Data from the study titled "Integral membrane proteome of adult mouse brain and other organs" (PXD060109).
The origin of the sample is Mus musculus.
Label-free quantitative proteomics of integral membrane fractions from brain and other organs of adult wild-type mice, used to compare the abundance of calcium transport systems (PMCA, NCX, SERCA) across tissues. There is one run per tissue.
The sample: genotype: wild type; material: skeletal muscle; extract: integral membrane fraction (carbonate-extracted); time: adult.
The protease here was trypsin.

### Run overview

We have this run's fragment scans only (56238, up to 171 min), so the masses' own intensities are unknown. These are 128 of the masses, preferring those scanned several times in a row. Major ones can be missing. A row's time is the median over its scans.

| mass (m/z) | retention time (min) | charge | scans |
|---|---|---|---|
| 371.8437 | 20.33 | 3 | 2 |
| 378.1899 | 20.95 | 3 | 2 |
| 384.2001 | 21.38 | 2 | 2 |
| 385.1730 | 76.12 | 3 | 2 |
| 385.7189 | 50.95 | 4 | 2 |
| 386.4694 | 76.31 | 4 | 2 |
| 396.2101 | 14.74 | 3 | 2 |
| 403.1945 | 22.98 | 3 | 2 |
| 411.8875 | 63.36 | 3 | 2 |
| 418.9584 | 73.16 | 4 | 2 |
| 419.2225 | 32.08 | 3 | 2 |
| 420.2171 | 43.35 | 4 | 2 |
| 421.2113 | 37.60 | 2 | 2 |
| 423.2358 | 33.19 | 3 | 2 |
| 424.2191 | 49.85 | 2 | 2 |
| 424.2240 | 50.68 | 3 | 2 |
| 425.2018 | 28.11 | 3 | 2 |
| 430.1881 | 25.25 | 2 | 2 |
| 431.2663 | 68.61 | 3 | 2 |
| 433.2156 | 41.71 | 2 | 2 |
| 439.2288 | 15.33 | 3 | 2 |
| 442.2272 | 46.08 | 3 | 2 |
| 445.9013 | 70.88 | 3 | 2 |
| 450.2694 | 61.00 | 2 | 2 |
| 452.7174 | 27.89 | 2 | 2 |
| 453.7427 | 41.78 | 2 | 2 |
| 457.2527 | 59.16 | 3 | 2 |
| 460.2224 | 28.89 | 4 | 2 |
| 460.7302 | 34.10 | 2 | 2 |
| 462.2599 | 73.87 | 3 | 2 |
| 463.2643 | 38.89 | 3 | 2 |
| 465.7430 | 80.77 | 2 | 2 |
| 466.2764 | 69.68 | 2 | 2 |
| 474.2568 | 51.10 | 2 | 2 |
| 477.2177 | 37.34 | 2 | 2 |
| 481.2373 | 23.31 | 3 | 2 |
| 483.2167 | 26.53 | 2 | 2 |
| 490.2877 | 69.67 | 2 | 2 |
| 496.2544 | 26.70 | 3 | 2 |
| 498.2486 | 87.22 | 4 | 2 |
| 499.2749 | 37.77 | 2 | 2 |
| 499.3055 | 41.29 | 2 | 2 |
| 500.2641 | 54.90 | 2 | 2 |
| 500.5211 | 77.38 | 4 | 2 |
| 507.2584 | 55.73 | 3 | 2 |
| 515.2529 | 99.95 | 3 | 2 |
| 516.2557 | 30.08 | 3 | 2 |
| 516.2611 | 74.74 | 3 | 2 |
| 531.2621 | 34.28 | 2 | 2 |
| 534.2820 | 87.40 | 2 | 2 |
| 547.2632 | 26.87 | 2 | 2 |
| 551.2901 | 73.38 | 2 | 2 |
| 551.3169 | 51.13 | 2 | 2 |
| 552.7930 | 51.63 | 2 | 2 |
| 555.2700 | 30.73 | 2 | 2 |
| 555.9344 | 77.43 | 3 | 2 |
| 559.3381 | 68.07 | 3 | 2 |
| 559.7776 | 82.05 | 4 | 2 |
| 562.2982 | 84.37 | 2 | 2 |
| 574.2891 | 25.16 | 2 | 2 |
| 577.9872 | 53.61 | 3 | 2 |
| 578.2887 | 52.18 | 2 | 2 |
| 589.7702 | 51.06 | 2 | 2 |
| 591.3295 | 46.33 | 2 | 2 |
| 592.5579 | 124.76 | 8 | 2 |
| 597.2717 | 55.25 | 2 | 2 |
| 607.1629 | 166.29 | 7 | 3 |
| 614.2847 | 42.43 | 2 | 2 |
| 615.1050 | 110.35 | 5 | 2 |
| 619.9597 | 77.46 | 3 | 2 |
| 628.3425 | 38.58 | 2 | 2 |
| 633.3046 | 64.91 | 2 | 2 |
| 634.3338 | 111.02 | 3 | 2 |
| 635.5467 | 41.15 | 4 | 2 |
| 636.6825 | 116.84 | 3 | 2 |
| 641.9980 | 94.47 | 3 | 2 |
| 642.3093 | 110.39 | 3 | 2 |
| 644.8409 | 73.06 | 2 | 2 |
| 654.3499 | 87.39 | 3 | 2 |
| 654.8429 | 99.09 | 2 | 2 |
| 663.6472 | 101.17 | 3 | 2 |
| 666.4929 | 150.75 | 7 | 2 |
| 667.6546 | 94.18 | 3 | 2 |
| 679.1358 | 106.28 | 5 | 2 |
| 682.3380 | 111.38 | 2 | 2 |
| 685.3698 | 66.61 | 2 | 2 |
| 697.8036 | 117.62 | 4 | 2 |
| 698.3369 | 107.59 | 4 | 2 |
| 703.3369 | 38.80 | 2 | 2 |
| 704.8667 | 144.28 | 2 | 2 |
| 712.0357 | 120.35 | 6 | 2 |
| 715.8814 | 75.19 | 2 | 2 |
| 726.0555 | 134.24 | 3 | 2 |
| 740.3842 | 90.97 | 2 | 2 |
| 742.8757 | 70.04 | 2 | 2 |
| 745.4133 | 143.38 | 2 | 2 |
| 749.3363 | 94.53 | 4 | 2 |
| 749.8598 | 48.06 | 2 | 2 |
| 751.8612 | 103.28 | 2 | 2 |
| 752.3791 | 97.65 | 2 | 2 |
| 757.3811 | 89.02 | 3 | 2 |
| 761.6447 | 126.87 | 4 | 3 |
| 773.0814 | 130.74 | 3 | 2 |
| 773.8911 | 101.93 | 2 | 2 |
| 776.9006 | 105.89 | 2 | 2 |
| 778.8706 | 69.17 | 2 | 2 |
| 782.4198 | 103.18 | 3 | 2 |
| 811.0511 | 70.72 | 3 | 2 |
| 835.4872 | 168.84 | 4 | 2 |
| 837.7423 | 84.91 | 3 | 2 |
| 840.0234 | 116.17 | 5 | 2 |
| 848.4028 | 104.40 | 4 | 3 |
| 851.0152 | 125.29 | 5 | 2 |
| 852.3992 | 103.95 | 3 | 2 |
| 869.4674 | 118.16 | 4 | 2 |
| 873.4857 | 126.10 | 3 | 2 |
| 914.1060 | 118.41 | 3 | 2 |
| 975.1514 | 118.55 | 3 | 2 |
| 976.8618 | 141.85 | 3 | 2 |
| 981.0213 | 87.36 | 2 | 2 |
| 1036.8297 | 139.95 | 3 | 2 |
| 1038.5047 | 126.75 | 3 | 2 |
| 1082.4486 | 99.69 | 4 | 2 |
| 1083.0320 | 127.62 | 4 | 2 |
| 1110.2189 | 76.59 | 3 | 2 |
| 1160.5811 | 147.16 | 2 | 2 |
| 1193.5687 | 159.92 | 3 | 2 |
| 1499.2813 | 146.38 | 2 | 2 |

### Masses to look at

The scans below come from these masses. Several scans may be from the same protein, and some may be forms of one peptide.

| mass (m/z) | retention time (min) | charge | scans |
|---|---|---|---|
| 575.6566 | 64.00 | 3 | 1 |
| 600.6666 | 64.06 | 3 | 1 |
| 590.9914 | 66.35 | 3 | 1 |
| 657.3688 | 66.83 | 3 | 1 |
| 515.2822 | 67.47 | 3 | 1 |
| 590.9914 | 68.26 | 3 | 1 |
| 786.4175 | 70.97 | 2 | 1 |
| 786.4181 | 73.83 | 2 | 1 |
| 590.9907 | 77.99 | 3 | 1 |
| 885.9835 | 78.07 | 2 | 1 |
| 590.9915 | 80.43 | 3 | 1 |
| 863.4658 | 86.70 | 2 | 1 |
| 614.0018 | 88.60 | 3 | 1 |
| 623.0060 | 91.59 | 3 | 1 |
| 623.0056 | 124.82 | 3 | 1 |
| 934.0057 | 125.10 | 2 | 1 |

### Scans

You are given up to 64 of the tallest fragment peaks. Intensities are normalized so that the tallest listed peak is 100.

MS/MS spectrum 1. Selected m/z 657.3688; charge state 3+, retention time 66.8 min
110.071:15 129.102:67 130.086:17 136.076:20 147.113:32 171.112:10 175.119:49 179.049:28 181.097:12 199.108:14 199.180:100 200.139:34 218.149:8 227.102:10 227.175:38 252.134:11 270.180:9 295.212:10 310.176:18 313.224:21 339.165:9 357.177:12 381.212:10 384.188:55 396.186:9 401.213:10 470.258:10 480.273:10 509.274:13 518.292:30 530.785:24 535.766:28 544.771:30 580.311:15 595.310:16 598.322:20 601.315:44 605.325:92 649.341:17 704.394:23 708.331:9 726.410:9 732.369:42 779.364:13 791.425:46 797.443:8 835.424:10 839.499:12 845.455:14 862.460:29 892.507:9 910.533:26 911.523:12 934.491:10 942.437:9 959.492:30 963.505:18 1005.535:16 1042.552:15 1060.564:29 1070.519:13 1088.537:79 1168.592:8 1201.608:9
Possible sequences:
* AKIPGTGTLAPTASVSGSK[+27.9949]AK, probability 60%
* AKIPGTGTLAPTASVSGS[+27.9949]KAK, probability 30%
Same sequence; the site is what is uncertain.
Annotated peaks (first sequence): 129.102 y1-H2O; 130.086 y1-NH3; 147.113 y1; 200.139 b2; 218.149 y2; 295.212 b3-H2O; 313.224 b3; 357.177 PTAS internal; 518.292 y5; 530.785 y11++; 605.325 y6; 704.394 y7; 726.410 b8; 791.425 y8; 839.499 b9; 862.460 y9; 910.533 b10; 963.505 y10; 1042.552 y11-H2O; 1060.564 y11

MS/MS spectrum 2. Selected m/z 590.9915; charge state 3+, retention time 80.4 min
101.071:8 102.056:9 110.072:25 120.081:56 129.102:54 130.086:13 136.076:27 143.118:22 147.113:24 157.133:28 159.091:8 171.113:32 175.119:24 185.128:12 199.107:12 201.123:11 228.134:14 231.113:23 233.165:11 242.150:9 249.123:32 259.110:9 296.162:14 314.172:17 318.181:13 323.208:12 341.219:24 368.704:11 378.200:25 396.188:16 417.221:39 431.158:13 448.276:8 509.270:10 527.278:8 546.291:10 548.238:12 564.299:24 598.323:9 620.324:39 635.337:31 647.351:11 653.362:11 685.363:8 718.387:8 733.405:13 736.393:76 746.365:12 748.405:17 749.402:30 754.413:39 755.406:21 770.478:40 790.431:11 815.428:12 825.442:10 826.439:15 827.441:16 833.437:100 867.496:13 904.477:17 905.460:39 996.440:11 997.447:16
Possible sequences:
* [+27.9949]-AKIPGTGTLAPTASVSGSK, probability 85%
* none of these, probability 15%
Annotated peaks: 129.102 y1-H2O; 130.086 y1-NH3; 147.113 y1; 157.133 LA-CO internal; 171.113 b3++; 185.128 LA internal; 199.107 PT internal; 228.134 b2; 318.181 b7-H2O++; 323.208 b3-H2O; 341.219 b3; 368.704 b8-H2O++; 378.200 y4; 417.221 y9++; 546.291 y6-H2O; 564.299 y6; 635.337 y7; 653.362 b7; 736.393 y8; 754.413 b8; 815.428 y9-H2O; 833.437 y9; 867.496 b9; 904.477 y10

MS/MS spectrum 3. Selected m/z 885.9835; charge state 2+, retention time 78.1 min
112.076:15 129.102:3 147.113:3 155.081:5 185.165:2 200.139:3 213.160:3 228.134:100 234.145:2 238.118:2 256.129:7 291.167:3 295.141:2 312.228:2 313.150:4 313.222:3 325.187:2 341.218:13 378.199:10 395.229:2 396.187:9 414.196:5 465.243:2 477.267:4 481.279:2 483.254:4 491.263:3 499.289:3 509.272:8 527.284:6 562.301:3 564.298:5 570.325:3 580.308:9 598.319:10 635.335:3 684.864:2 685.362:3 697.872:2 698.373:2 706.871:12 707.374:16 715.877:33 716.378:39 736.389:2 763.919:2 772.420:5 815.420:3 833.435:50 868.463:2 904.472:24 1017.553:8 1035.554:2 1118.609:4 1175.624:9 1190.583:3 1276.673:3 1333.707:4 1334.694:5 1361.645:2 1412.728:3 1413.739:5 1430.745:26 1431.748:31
Same neutral mass as scan 2, in a different charge state, but 2 min earlier. A modification may sit on another residue here, which would move the fragments between the two sites. Recurring here: scan 2's b3, y1, y4, y6, y7, y8, y9 and y10.
Possible sequences:
* AK[+27.9949]IPGTGTLAPTASVSGSK, probability 75%
* [+27.9949]-AKIPGTGTLAPTASVSGSK, probability 10%
Same sequence; the site is what is uncertain.
Annotated peaks (first sequence): 129.102 y1-H2O; 147.113 y1; 155.081 PG internal; 200.139 a2; 228.134 b2; 234.145 y2; 238.118 PGT-H2O internal; 256.129 PGT internal; 291.167 y3; 313.150 PGTG internal; 313.222 a3; 341.218 b3; 378.199 y4; 414.196 PGTGT internal; 477.267 y5; 527.284 PGTGTL internal; 564.298 y6; 635.335 y7; 706.871 y16-H2O++; 707.374 y16-H2O++ 13C; 715.877 y16++; 716.378 y16++ 13C; 736.389 y8; 772.420 y17++; 815.420 y9-H2O; 833.435 y9; 904.472 y10; 1017.553 y11; 1118.609 y12; 1175.624 y13; 1276.673 y14; 1333.707 y15; 1412.728 y16-H2O; 1413.739 y16-H2O 13C; 1430.745 y16; 1431.748 y16 13C

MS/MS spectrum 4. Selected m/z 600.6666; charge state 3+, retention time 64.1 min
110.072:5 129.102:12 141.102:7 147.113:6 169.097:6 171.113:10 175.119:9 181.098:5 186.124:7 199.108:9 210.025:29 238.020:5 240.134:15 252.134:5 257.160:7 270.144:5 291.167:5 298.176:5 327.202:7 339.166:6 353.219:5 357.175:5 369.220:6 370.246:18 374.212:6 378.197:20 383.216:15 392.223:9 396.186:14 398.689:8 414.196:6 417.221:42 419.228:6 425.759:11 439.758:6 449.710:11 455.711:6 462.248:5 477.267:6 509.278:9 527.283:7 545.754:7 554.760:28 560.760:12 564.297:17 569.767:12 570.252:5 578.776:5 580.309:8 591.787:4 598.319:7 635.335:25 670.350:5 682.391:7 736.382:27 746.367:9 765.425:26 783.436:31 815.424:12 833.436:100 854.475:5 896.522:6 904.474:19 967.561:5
Possible sequences:
* AK[+57.0215]IPGTGTLAPTASVSGSK, probability 45%
* [+57.0215]-AKIPGTGTLAPTASVSGSK, probability 30%
* none of these, probability 25%
Same sequence; the site is what is uncertain.
Annotated peaks (first sequence): 129.102 y1-H2O; 141.102 AP-CO internal; 147.113 y1; 169.097 AP internal; 171.113 PT-CO internal; 181.098 PT-H2O internal; 199.108 PT internal; 240.134 b2-NH3; 252.134 APT-H2O internal; 257.160 b2; 270.144 APT internal; 291.167 y3; 353.219 b3-NH3; 357.175 PTAS internal; 370.246 b3; 378.197 y4; 383.216 b8-H2O++; 392.223 b8++; 414.196 PGTGT internal; 417.221 y9++; 439.758 b9-H2O++; 477.267 y5; 509.278 y11++; 527.283 PGTGTL internal; 564.297 y6; 635.335 y7; 682.391 b7; 736.382 y8; 765.425 b8-H2O; 783.436 b8; 815.424 y9-H2O; 833.436 y9; 896.522 b9; 904.474 y10; 967.561 b10

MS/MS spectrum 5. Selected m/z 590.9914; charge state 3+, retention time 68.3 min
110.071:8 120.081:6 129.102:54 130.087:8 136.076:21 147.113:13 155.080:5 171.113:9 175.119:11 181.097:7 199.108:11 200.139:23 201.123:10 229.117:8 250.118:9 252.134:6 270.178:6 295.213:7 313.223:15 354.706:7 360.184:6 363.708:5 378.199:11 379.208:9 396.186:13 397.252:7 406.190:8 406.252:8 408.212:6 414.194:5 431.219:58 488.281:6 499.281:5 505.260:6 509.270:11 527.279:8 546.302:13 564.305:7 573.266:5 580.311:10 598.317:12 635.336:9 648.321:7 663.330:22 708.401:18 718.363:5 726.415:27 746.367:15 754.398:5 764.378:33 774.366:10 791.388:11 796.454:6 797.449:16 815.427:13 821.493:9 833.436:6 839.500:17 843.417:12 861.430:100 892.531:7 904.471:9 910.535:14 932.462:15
Possible sequences:
* AKIPGTGTLAPTASVS[+27.9949]GSK, probability 30%
* AKIPGTGTLAPTASVSGS[+27.9949]K, probability 30%
* AKIPGTGTLAPT[+27.9949]ASVSGSK, probability 15%
* AKIPGTGTLAPTAS[+27.9949]VSGSK, probability 10%
* none of these, probability 15%
Same sequence; the site is what is uncertain.
Annotated peaks (first sequence): 129.102 y1-H2O; 130.087 y1-NH3; 147.113 y1; 155.080 PG internal; 171.113 PT-CO internal; 181.097 PT-H2O internal; 199.108 PT internal; 200.139 b2; 295.213 b3-H2O; 313.223 b3; 354.706 b8-H2O++; 363.708 b8++; 406.190 y4; 431.219 y9++; 505.260 y5; 527.279 PGTGTL internal; 546.302 b12-NH3++; 663.330 y7; 708.401 b8-H2O; 726.415 b8; 746.367 y8-H2O; 764.378 y8; 821.493 b9-H2O; 839.500 b9; 843.417 y9-H2O; 861.430 y9; 892.531 b10-H2O; 910.535 b10; 932.462 y10

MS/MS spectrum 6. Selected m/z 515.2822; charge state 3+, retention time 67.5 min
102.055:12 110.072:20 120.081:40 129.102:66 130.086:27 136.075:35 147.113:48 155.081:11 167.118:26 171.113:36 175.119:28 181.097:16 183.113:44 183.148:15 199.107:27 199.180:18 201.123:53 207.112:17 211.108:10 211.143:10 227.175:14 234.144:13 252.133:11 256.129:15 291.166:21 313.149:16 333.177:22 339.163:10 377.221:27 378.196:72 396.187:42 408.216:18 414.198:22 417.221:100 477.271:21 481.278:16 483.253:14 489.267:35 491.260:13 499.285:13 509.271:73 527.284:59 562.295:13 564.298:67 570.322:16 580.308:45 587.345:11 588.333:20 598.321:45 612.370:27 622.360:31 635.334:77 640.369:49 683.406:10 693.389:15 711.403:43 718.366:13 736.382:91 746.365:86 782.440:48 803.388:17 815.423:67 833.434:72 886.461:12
Compared with scan 2, this peptide measures about 227.13 Da lighter. Recurring here: scan 2's y1, y4, y6, y7, y8, y9 and y9++. Shifted by that mass: scan 2's b8 to 527.284 (b6 here), b9 to 640.369 (b7 here).
Possible sequences:
* IPGTGTLAPTASVSGSK, probability 99%
Annotated peaks: 129.102 y1-H2O; 130.086 y1-NH3; 147.113 y1; 155.081 PG internal; 171.113 PT-CO internal; 181.097 PT-H2O internal; 183.148 a2; 199.107 PT internal; 211.143 b2; 234.144 y2; 256.129 PGT internal; 291.166 y3; 313.149 PGTG internal; 378.196 y4; 408.216 y9-H2O++; 414.198 PGTGT internal; 417.221 y9++; 477.271 y5; 499.285 a6; 527.284 b6; 564.298 y6; 612.370 a7; 622.360 b7-H2O; 635.334 y7; 640.369 b7; 683.406 a8; 693.389 b8-H2O; 711.403 b8; 718.366 y8-H2O; 736.382 y8; 815.423 y9-H2O; 833.434 y9; 886.461 y10-H2O

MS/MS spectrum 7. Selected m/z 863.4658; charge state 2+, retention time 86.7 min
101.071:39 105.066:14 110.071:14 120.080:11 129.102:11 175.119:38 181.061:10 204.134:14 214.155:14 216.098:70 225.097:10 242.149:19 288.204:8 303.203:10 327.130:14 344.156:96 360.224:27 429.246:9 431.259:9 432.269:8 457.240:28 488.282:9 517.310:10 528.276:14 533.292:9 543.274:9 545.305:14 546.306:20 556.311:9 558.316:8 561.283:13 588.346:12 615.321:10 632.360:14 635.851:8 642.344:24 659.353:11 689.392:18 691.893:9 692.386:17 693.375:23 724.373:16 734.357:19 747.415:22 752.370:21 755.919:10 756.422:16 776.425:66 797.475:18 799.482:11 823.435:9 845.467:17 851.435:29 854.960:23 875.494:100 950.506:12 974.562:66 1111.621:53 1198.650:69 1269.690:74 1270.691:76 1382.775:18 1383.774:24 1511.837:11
Possible sequences:
* SQQIASHVVSTATQLR, probability 99%
Annotated peaks: 101.071 imm. Q; 110.071 imm. H; 175.119 y1; 214.155 QI-CO internal; 216.098 b2; 225.097 SH internal; 242.149 QI internal; 288.204 y2; 327.130 b3-NH3; 344.156 b3; 429.246 y8-H2O++; 457.240 b4; 517.310 y4; 528.276 b5; 556.311 y10++; 561.283 b11-NH3++; 588.346 y5; 689.392 y6; 691.893 y13++; 724.373 a7; 734.357 b7-H2O; 752.370 b7; 755.919 y14++; 756.422 y14++ 13C; 776.425 y7; 823.435 a8; 851.435 b8; 875.494 y8; 950.506 b9; 974.562 y9; 1111.621 y10; 1198.650 y11; 1269.690 y12; 1270.691 y12 13C; 1382.775 y13; 1383.774 y13 13C

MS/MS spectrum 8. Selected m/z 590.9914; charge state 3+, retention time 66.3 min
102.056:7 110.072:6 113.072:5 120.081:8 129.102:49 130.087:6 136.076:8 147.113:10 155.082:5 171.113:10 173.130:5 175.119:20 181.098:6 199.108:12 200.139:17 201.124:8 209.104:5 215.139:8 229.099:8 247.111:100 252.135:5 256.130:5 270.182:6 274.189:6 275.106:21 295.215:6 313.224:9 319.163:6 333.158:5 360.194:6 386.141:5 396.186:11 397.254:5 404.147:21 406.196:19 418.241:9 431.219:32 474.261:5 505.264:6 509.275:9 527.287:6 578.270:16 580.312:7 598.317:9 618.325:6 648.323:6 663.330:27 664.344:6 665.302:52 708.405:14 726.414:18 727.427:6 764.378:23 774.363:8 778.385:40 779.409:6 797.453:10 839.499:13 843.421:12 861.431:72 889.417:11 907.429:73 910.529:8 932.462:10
Possible sequences:
* AKIPGTGTLAPTASVSGS[+27.9949]K, probability 75%
* AKIPGTGTLAPTASVS[+27.9949]GSK, probability 10%
Same sequence; the site is what is uncertain.
Annotated peaks (first sequence): 129.102 y1-H2O; 130.087 y1-NH3; 147.113 y1; 200.139 b2; 256.130 PGT internal; 295.215 b3-H2O; 313.224 b3; 319.163 y3; 406.196 y4; 431.219 y9++; 505.264 y5; 663.330 y7; 708.405 b8-H2O; 726.414 b8; 764.378 y8; 839.499 b9; 843.421 y9-H2O; 861.431 y9; 910.529 b10; 932.462 y10

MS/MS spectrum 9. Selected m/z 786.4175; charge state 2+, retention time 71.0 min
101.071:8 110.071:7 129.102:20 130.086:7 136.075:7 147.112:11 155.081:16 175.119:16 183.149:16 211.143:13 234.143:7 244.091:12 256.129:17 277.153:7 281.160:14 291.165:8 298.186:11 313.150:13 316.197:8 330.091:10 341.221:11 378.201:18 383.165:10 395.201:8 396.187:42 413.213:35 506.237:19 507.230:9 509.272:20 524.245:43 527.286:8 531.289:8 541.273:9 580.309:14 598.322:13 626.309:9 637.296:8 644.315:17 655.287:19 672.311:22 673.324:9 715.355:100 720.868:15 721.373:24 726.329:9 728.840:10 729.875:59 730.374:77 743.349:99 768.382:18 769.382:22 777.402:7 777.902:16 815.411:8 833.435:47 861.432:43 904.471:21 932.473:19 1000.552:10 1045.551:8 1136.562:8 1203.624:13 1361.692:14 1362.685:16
Possible sequences: unknown

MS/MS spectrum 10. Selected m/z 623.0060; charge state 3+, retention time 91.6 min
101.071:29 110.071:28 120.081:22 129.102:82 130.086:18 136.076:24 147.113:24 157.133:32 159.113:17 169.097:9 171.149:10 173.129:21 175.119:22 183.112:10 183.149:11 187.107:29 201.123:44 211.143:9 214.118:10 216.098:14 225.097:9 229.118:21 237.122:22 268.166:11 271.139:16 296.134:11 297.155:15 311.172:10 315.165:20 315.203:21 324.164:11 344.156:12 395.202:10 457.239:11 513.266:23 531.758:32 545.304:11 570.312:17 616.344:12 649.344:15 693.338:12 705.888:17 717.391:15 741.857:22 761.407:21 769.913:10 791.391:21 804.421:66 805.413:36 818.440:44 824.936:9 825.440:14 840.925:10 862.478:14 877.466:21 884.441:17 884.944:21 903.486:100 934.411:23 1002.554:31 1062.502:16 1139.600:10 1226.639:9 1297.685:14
Possible sequences:
* LSQQIASHVVSTAT[+27.9949]QLR, probability 85%
* none of these, probability 15%
Annotated peaks: 101.071 imm. Q; 110.071 imm. H; 173.129 a2; 175.119 y1; 183.112 b2-H2O; 201.123 b2; 296.134 ASH internal; 311.172 b3-H2O; 324.164 SHV internal; 344.156 SQQ internal; 395.202 ASHV internal; 457.239 b4; 545.304 y4; 570.312 y10++; 616.344 y5; 649.344 y12++; 705.888 y13++; 717.391 y6; 761.407 y14-NH3++; 769.913 y14++; 804.421 y7; 824.936 y15-H2O++; 825.440 y15-NH3++; 877.466 y16++; 903.486 y8; 1002.554 y9; 1139.600 y10; 1226.639 y11; 1297.685 y12

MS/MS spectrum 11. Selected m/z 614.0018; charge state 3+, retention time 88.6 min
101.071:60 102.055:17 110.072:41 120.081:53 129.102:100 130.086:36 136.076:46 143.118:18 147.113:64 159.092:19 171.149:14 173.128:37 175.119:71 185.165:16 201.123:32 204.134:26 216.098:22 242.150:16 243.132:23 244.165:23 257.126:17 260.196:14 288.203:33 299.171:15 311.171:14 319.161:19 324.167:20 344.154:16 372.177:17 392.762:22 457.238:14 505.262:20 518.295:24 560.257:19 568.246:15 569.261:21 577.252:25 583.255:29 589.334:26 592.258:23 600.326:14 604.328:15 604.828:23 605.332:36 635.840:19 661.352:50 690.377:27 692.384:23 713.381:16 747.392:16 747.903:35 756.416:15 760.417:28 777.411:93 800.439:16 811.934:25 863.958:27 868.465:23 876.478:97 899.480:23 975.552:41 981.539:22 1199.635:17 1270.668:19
Against scan 10, the neutral mass is about 27.01 Da lighter. The peaks in common include scan 10's b2, b4 and y1. Moved by the same mass: that scan's y4 to 518.295, y5 to 589.334, y6 to 690.377, y7 to 777.411, y8 to 876.478.
Possible sequences:
* LSQQIASHVVSTATQ[+0.9840]LR, probability 98%
Annotated peaks: 101.071 imm. Q; 110.072 imm. H; 173.128 a2; 175.119 y1; 201.123 b2; 288.203 y2; 311.171 b3-H2O; 324.167 SHV internal; 344.154 SQQ internal; 457.238 b4; 518.295 y4; 589.334 y5; 600.326 y11++; 635.840 y12++; 690.377 y6; 692.384 y13++; 747.903 y14-NH3++; 756.416 y14++; 777.411 y7; 811.934 y15-NH3++; 863.958 y16++; 876.478 y8; 975.552 y9; 1199.635 y11; 1270.668 y12

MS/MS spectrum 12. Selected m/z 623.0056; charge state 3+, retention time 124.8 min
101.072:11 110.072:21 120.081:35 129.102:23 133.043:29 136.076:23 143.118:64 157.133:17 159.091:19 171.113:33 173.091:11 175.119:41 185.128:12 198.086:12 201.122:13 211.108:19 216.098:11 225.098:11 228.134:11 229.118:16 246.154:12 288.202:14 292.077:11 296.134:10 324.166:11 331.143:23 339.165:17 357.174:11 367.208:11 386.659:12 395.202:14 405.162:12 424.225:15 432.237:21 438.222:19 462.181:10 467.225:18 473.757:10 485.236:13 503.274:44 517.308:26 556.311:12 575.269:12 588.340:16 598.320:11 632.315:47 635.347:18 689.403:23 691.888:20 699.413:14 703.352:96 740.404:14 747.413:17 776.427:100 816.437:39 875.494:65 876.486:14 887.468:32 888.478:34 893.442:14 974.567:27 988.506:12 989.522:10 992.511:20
Relative to scan 7, this peptide measures about 141.08 Da heavier. Recurring here: scan 7's y4, y5, y6, y7, y8, y9, y10++ and y13++. Shifted by that mass: scan 7's b2 to 357.174 (b3 here), b3 to 485.236 (b4 here), b4 to 598.320 (b5 here), b7 to 893.442 (b8 here), b8 to 992.511 (b9 here).
Possible sequences:
* [+27.9949]-LSQQIASHVVSTATQLR, probability 80%
* LS[+27.9949]QQIASHVVSTATQLR, probability 5%
Same sequence; the site is what is uncertain.
Annotated peaks (first sequence): 101.072 imm. Q; 110.072 imm. H; 175.119 y1; 201.122 a2; 211.108 b2-H2O; 229.118 b2; 288.202 y2; 296.134 ASH internal; 324.166 SHV internal; 339.165 b3-H2O; 357.174 b3; 395.202 ASHV internal; 438.222 b8-H2O++; 467.225 b4-H2O; 485.236 b4; 517.308 y4; 556.311 y10++; 588.340 y5; 598.320 b5; 635.347 y12++; 689.403 y6; 691.888 y13++; 747.413 y14-NH3++; 776.427 y7; 875.494 y8; 893.442 b8; 974.567 y9; 992.511 b9

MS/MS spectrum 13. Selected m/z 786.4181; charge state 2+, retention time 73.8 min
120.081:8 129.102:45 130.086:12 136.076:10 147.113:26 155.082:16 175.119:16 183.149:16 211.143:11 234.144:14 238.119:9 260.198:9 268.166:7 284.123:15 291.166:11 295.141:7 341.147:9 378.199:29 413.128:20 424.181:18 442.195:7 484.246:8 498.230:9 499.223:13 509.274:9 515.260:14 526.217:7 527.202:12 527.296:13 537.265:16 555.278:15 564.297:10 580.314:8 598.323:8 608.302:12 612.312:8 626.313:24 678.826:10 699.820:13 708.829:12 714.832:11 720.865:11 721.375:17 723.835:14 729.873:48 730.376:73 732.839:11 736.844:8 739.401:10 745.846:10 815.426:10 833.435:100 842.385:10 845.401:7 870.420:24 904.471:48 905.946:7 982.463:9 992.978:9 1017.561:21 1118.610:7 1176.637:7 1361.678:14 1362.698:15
Relative to scan 6, this peptide measures about 28.00 Da heavier. Recurring here: scan 6's b2, y1, y2, y3, y4, y6 and y9. Shifted by that mass: that scan's b6 to 555.278, b8 to 739.401.
Possible sequences:
* IPGT[+27.9949]GTLAPTASVSGSK, probability 80%
* IPGTGT[+27.9949]LAPTASVSGSK, probability 5%
Same sequence; the site is what is uncertain.
Annotated peaks (first sequence): 129.102 y1-H2O; 130.086 y1-NH3; 147.113 y1; 155.082 PG internal; 183.149 a2; 211.143 b2; 234.144 y2; 268.166 b3; 284.123 PGT[+27.9949] internal; 291.166 y3; 341.147 PGT[+27.9949]G internal; 378.199 y4; 442.195 PGT[+27.9949]GT internal; 509.274 y11++; 537.265 b6-H2O; 555.278 b6; 564.297 y6; 720.865 y16-H2O++; 729.873 y16++; 730.376 y16++ 13C; 739.401 b8; 815.426 y9-H2O; 833.435 y9; 904.471 y10; 1017.561 y11; 1118.610 y12; 1176.637 b13-H2O; 1361.678 y15

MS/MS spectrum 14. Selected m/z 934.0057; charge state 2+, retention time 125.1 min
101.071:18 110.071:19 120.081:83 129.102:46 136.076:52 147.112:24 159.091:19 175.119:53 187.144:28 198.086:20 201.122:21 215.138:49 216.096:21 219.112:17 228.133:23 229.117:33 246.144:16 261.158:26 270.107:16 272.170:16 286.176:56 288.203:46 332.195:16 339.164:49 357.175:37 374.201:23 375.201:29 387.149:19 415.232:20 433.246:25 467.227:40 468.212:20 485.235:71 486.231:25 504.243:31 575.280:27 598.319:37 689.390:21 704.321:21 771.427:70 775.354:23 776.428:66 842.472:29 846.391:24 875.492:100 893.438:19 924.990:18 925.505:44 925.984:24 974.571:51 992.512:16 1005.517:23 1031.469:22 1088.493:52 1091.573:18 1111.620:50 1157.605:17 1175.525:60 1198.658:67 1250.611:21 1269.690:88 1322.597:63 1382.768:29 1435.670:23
Against scan 7, the neutral mass is about 141.08 Da heavier. The peaks in common include that scan's y6, y7, y8, y9, y10, y11, y12 and y13. Shifted by that mass: scan 7's b2 to 357.175 (b3 here), b3 to 485.235 (b4 here), b4 to 598.319 (b5 here), b7 to 893.438 (b8 here), b8 to 992.512 (b9 here).
Possible sequences:
* [+27.9949]-LSQQIASHVVSTATQLR, probability 80%
* LS[+27.9949]QQIASHVVSTATQLR, probability 5%
Same sequence; the site is what is uncertain.
Annotated peaks (first sequence): 101.071 imm. Q; 110.071 imm. H; 175.119 y1; 198.086 SQ-H2O internal; 201.122 a2; 216.096 SQ internal; 229.117 b2; 286.176 VVS internal; 288.203 y2; 339.164 b3-H2O; 357.175 b3; 467.227 b4-H2O; 468.212 b4-NH3; 485.235 b4; 598.319 b5; 689.390 y6; 776.428 y7; 875.492 y8; 893.438 b8; 924.990 prec-H2O++; 925.505 prec-NH3++; 974.571 y9; 992.512 b9; 1091.573 b10; 1111.620 y10; 1198.658 y11; 1269.690 y12; 1382.768 y13

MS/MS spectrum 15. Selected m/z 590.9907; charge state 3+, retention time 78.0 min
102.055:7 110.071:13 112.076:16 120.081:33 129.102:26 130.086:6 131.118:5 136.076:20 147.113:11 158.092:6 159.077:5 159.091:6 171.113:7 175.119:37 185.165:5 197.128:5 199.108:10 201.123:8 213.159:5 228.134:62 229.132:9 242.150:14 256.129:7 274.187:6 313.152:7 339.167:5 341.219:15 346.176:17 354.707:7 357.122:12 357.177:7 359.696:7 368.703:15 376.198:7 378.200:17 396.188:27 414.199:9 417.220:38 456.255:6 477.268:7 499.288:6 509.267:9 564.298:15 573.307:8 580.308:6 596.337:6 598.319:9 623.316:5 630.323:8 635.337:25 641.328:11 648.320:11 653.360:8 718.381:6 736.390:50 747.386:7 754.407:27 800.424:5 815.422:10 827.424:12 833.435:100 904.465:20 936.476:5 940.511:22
The same precursor as scan 2, but 2 min earlier. Recurring here: scan 2's y1, y4, y6, y7, y8, y9, y9++ and y10.
Possible sequences:
* [+27.9949]-AKIPGTGTLAPTASVSGSK, probability 85%
* AK[+27.9949]IPGTGTLAPTASVSGSK, probability 5%
Same sequence; the site is what is uncertain.
Annotated peaks (first sequence): 129.102 y1-H2O; 130.086 y1-NH3; 147.113 y1; 159.077 GT internal; 171.113 b3++; 199.108 PT internal; 228.134 b2; 256.129 PGT internal; 313.152 PGTG internal; 341.219 b3; 357.177 PTAS internal; 359.696 y8-H2O++; 378.200 y4; 414.199 PGTGT internal; 417.220 y9++; 477.268 y5; 564.298 y6; 596.337 b6; 630.323 y14-NH3++; 635.337 y7; 653.360 b7; 718.381 y8-H2O; 736.390 y8; 754.407 b8; 815.422 y9-H2O; 833.435 y9; 904.465 y10

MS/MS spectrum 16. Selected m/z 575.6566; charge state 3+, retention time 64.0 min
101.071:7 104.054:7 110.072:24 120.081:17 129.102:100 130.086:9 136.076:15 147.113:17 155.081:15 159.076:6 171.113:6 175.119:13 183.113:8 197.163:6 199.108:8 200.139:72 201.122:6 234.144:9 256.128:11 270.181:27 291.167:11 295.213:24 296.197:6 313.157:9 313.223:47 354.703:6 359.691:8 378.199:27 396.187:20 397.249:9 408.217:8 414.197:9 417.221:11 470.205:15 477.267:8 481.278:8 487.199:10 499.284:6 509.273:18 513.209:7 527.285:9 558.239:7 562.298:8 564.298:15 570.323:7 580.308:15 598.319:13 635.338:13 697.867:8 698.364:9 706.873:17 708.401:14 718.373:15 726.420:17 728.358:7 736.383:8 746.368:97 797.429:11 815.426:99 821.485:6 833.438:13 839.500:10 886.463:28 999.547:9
Possible sequences: unknown

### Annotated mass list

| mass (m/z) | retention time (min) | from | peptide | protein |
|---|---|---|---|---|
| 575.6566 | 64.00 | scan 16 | unassigned | - |
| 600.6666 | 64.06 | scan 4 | AK[+57.0215]IPGTGTLAPTASVSGSK (only a guess) | Rtn2, if the peptide is right |
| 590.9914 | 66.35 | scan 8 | AKIPGTGTLAPTASVSGS[+27.9949]K (site uncertain) | Rtn2 |
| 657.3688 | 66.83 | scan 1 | AKIPGTGTLAPTASVSGSK[+27.9949]AK (site uncertain) | Rtn2 |
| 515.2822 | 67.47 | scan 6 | IPGTGTLAPTASVSGSK | Rtn2 |
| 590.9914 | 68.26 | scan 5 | AKIPGTGTLAPTASVS[+27.9949]GSK (site uncertain) | Rtn2 |
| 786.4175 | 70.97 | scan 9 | unassigned | - |
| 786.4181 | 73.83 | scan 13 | IPGT[+27.9949]GTLAPTASVSGSK (site uncertain) | Rtn2 |
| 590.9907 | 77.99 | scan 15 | [+27.9949]-AKIPGTGTLAPTASVSGSK (site uncertain) | Rtn2 |
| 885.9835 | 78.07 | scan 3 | AK[+27.9949]IPGTGTLAPTASVSGSK (site uncertain) | Rtn2 |
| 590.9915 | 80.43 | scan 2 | [+27.9949]-AKIPGTGTLAPTASVSGSK | Rtn2 |
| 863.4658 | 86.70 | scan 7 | SQQIASHVVSTATQLR | Rtn2 |
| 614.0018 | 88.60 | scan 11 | LSQQIASHVVSTATQ[+0.9840]LR | Rtn2 |
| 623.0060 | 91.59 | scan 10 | LSQQIASHVVSTAT[+27.9949]QLR | Rtn2 |
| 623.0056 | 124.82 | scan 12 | [+27.9949]-LSQQIASHVVSTATQLR (site uncertain) | Rtn2 |
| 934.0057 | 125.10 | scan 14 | [+27.9949]-LSQQIASHVVSTATQLR (site uncertain) | Rtn2 |

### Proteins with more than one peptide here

- Scans 1, 2, 3, 5, 6, 7, 8, 10, 11, 12, 13, 14 and 15: 5 peptides of Reticulon-2 (Rtn2, O70622). These scans cover residues 358-374 and 449-469 of its 471 residues. Scan 4 may belong here too.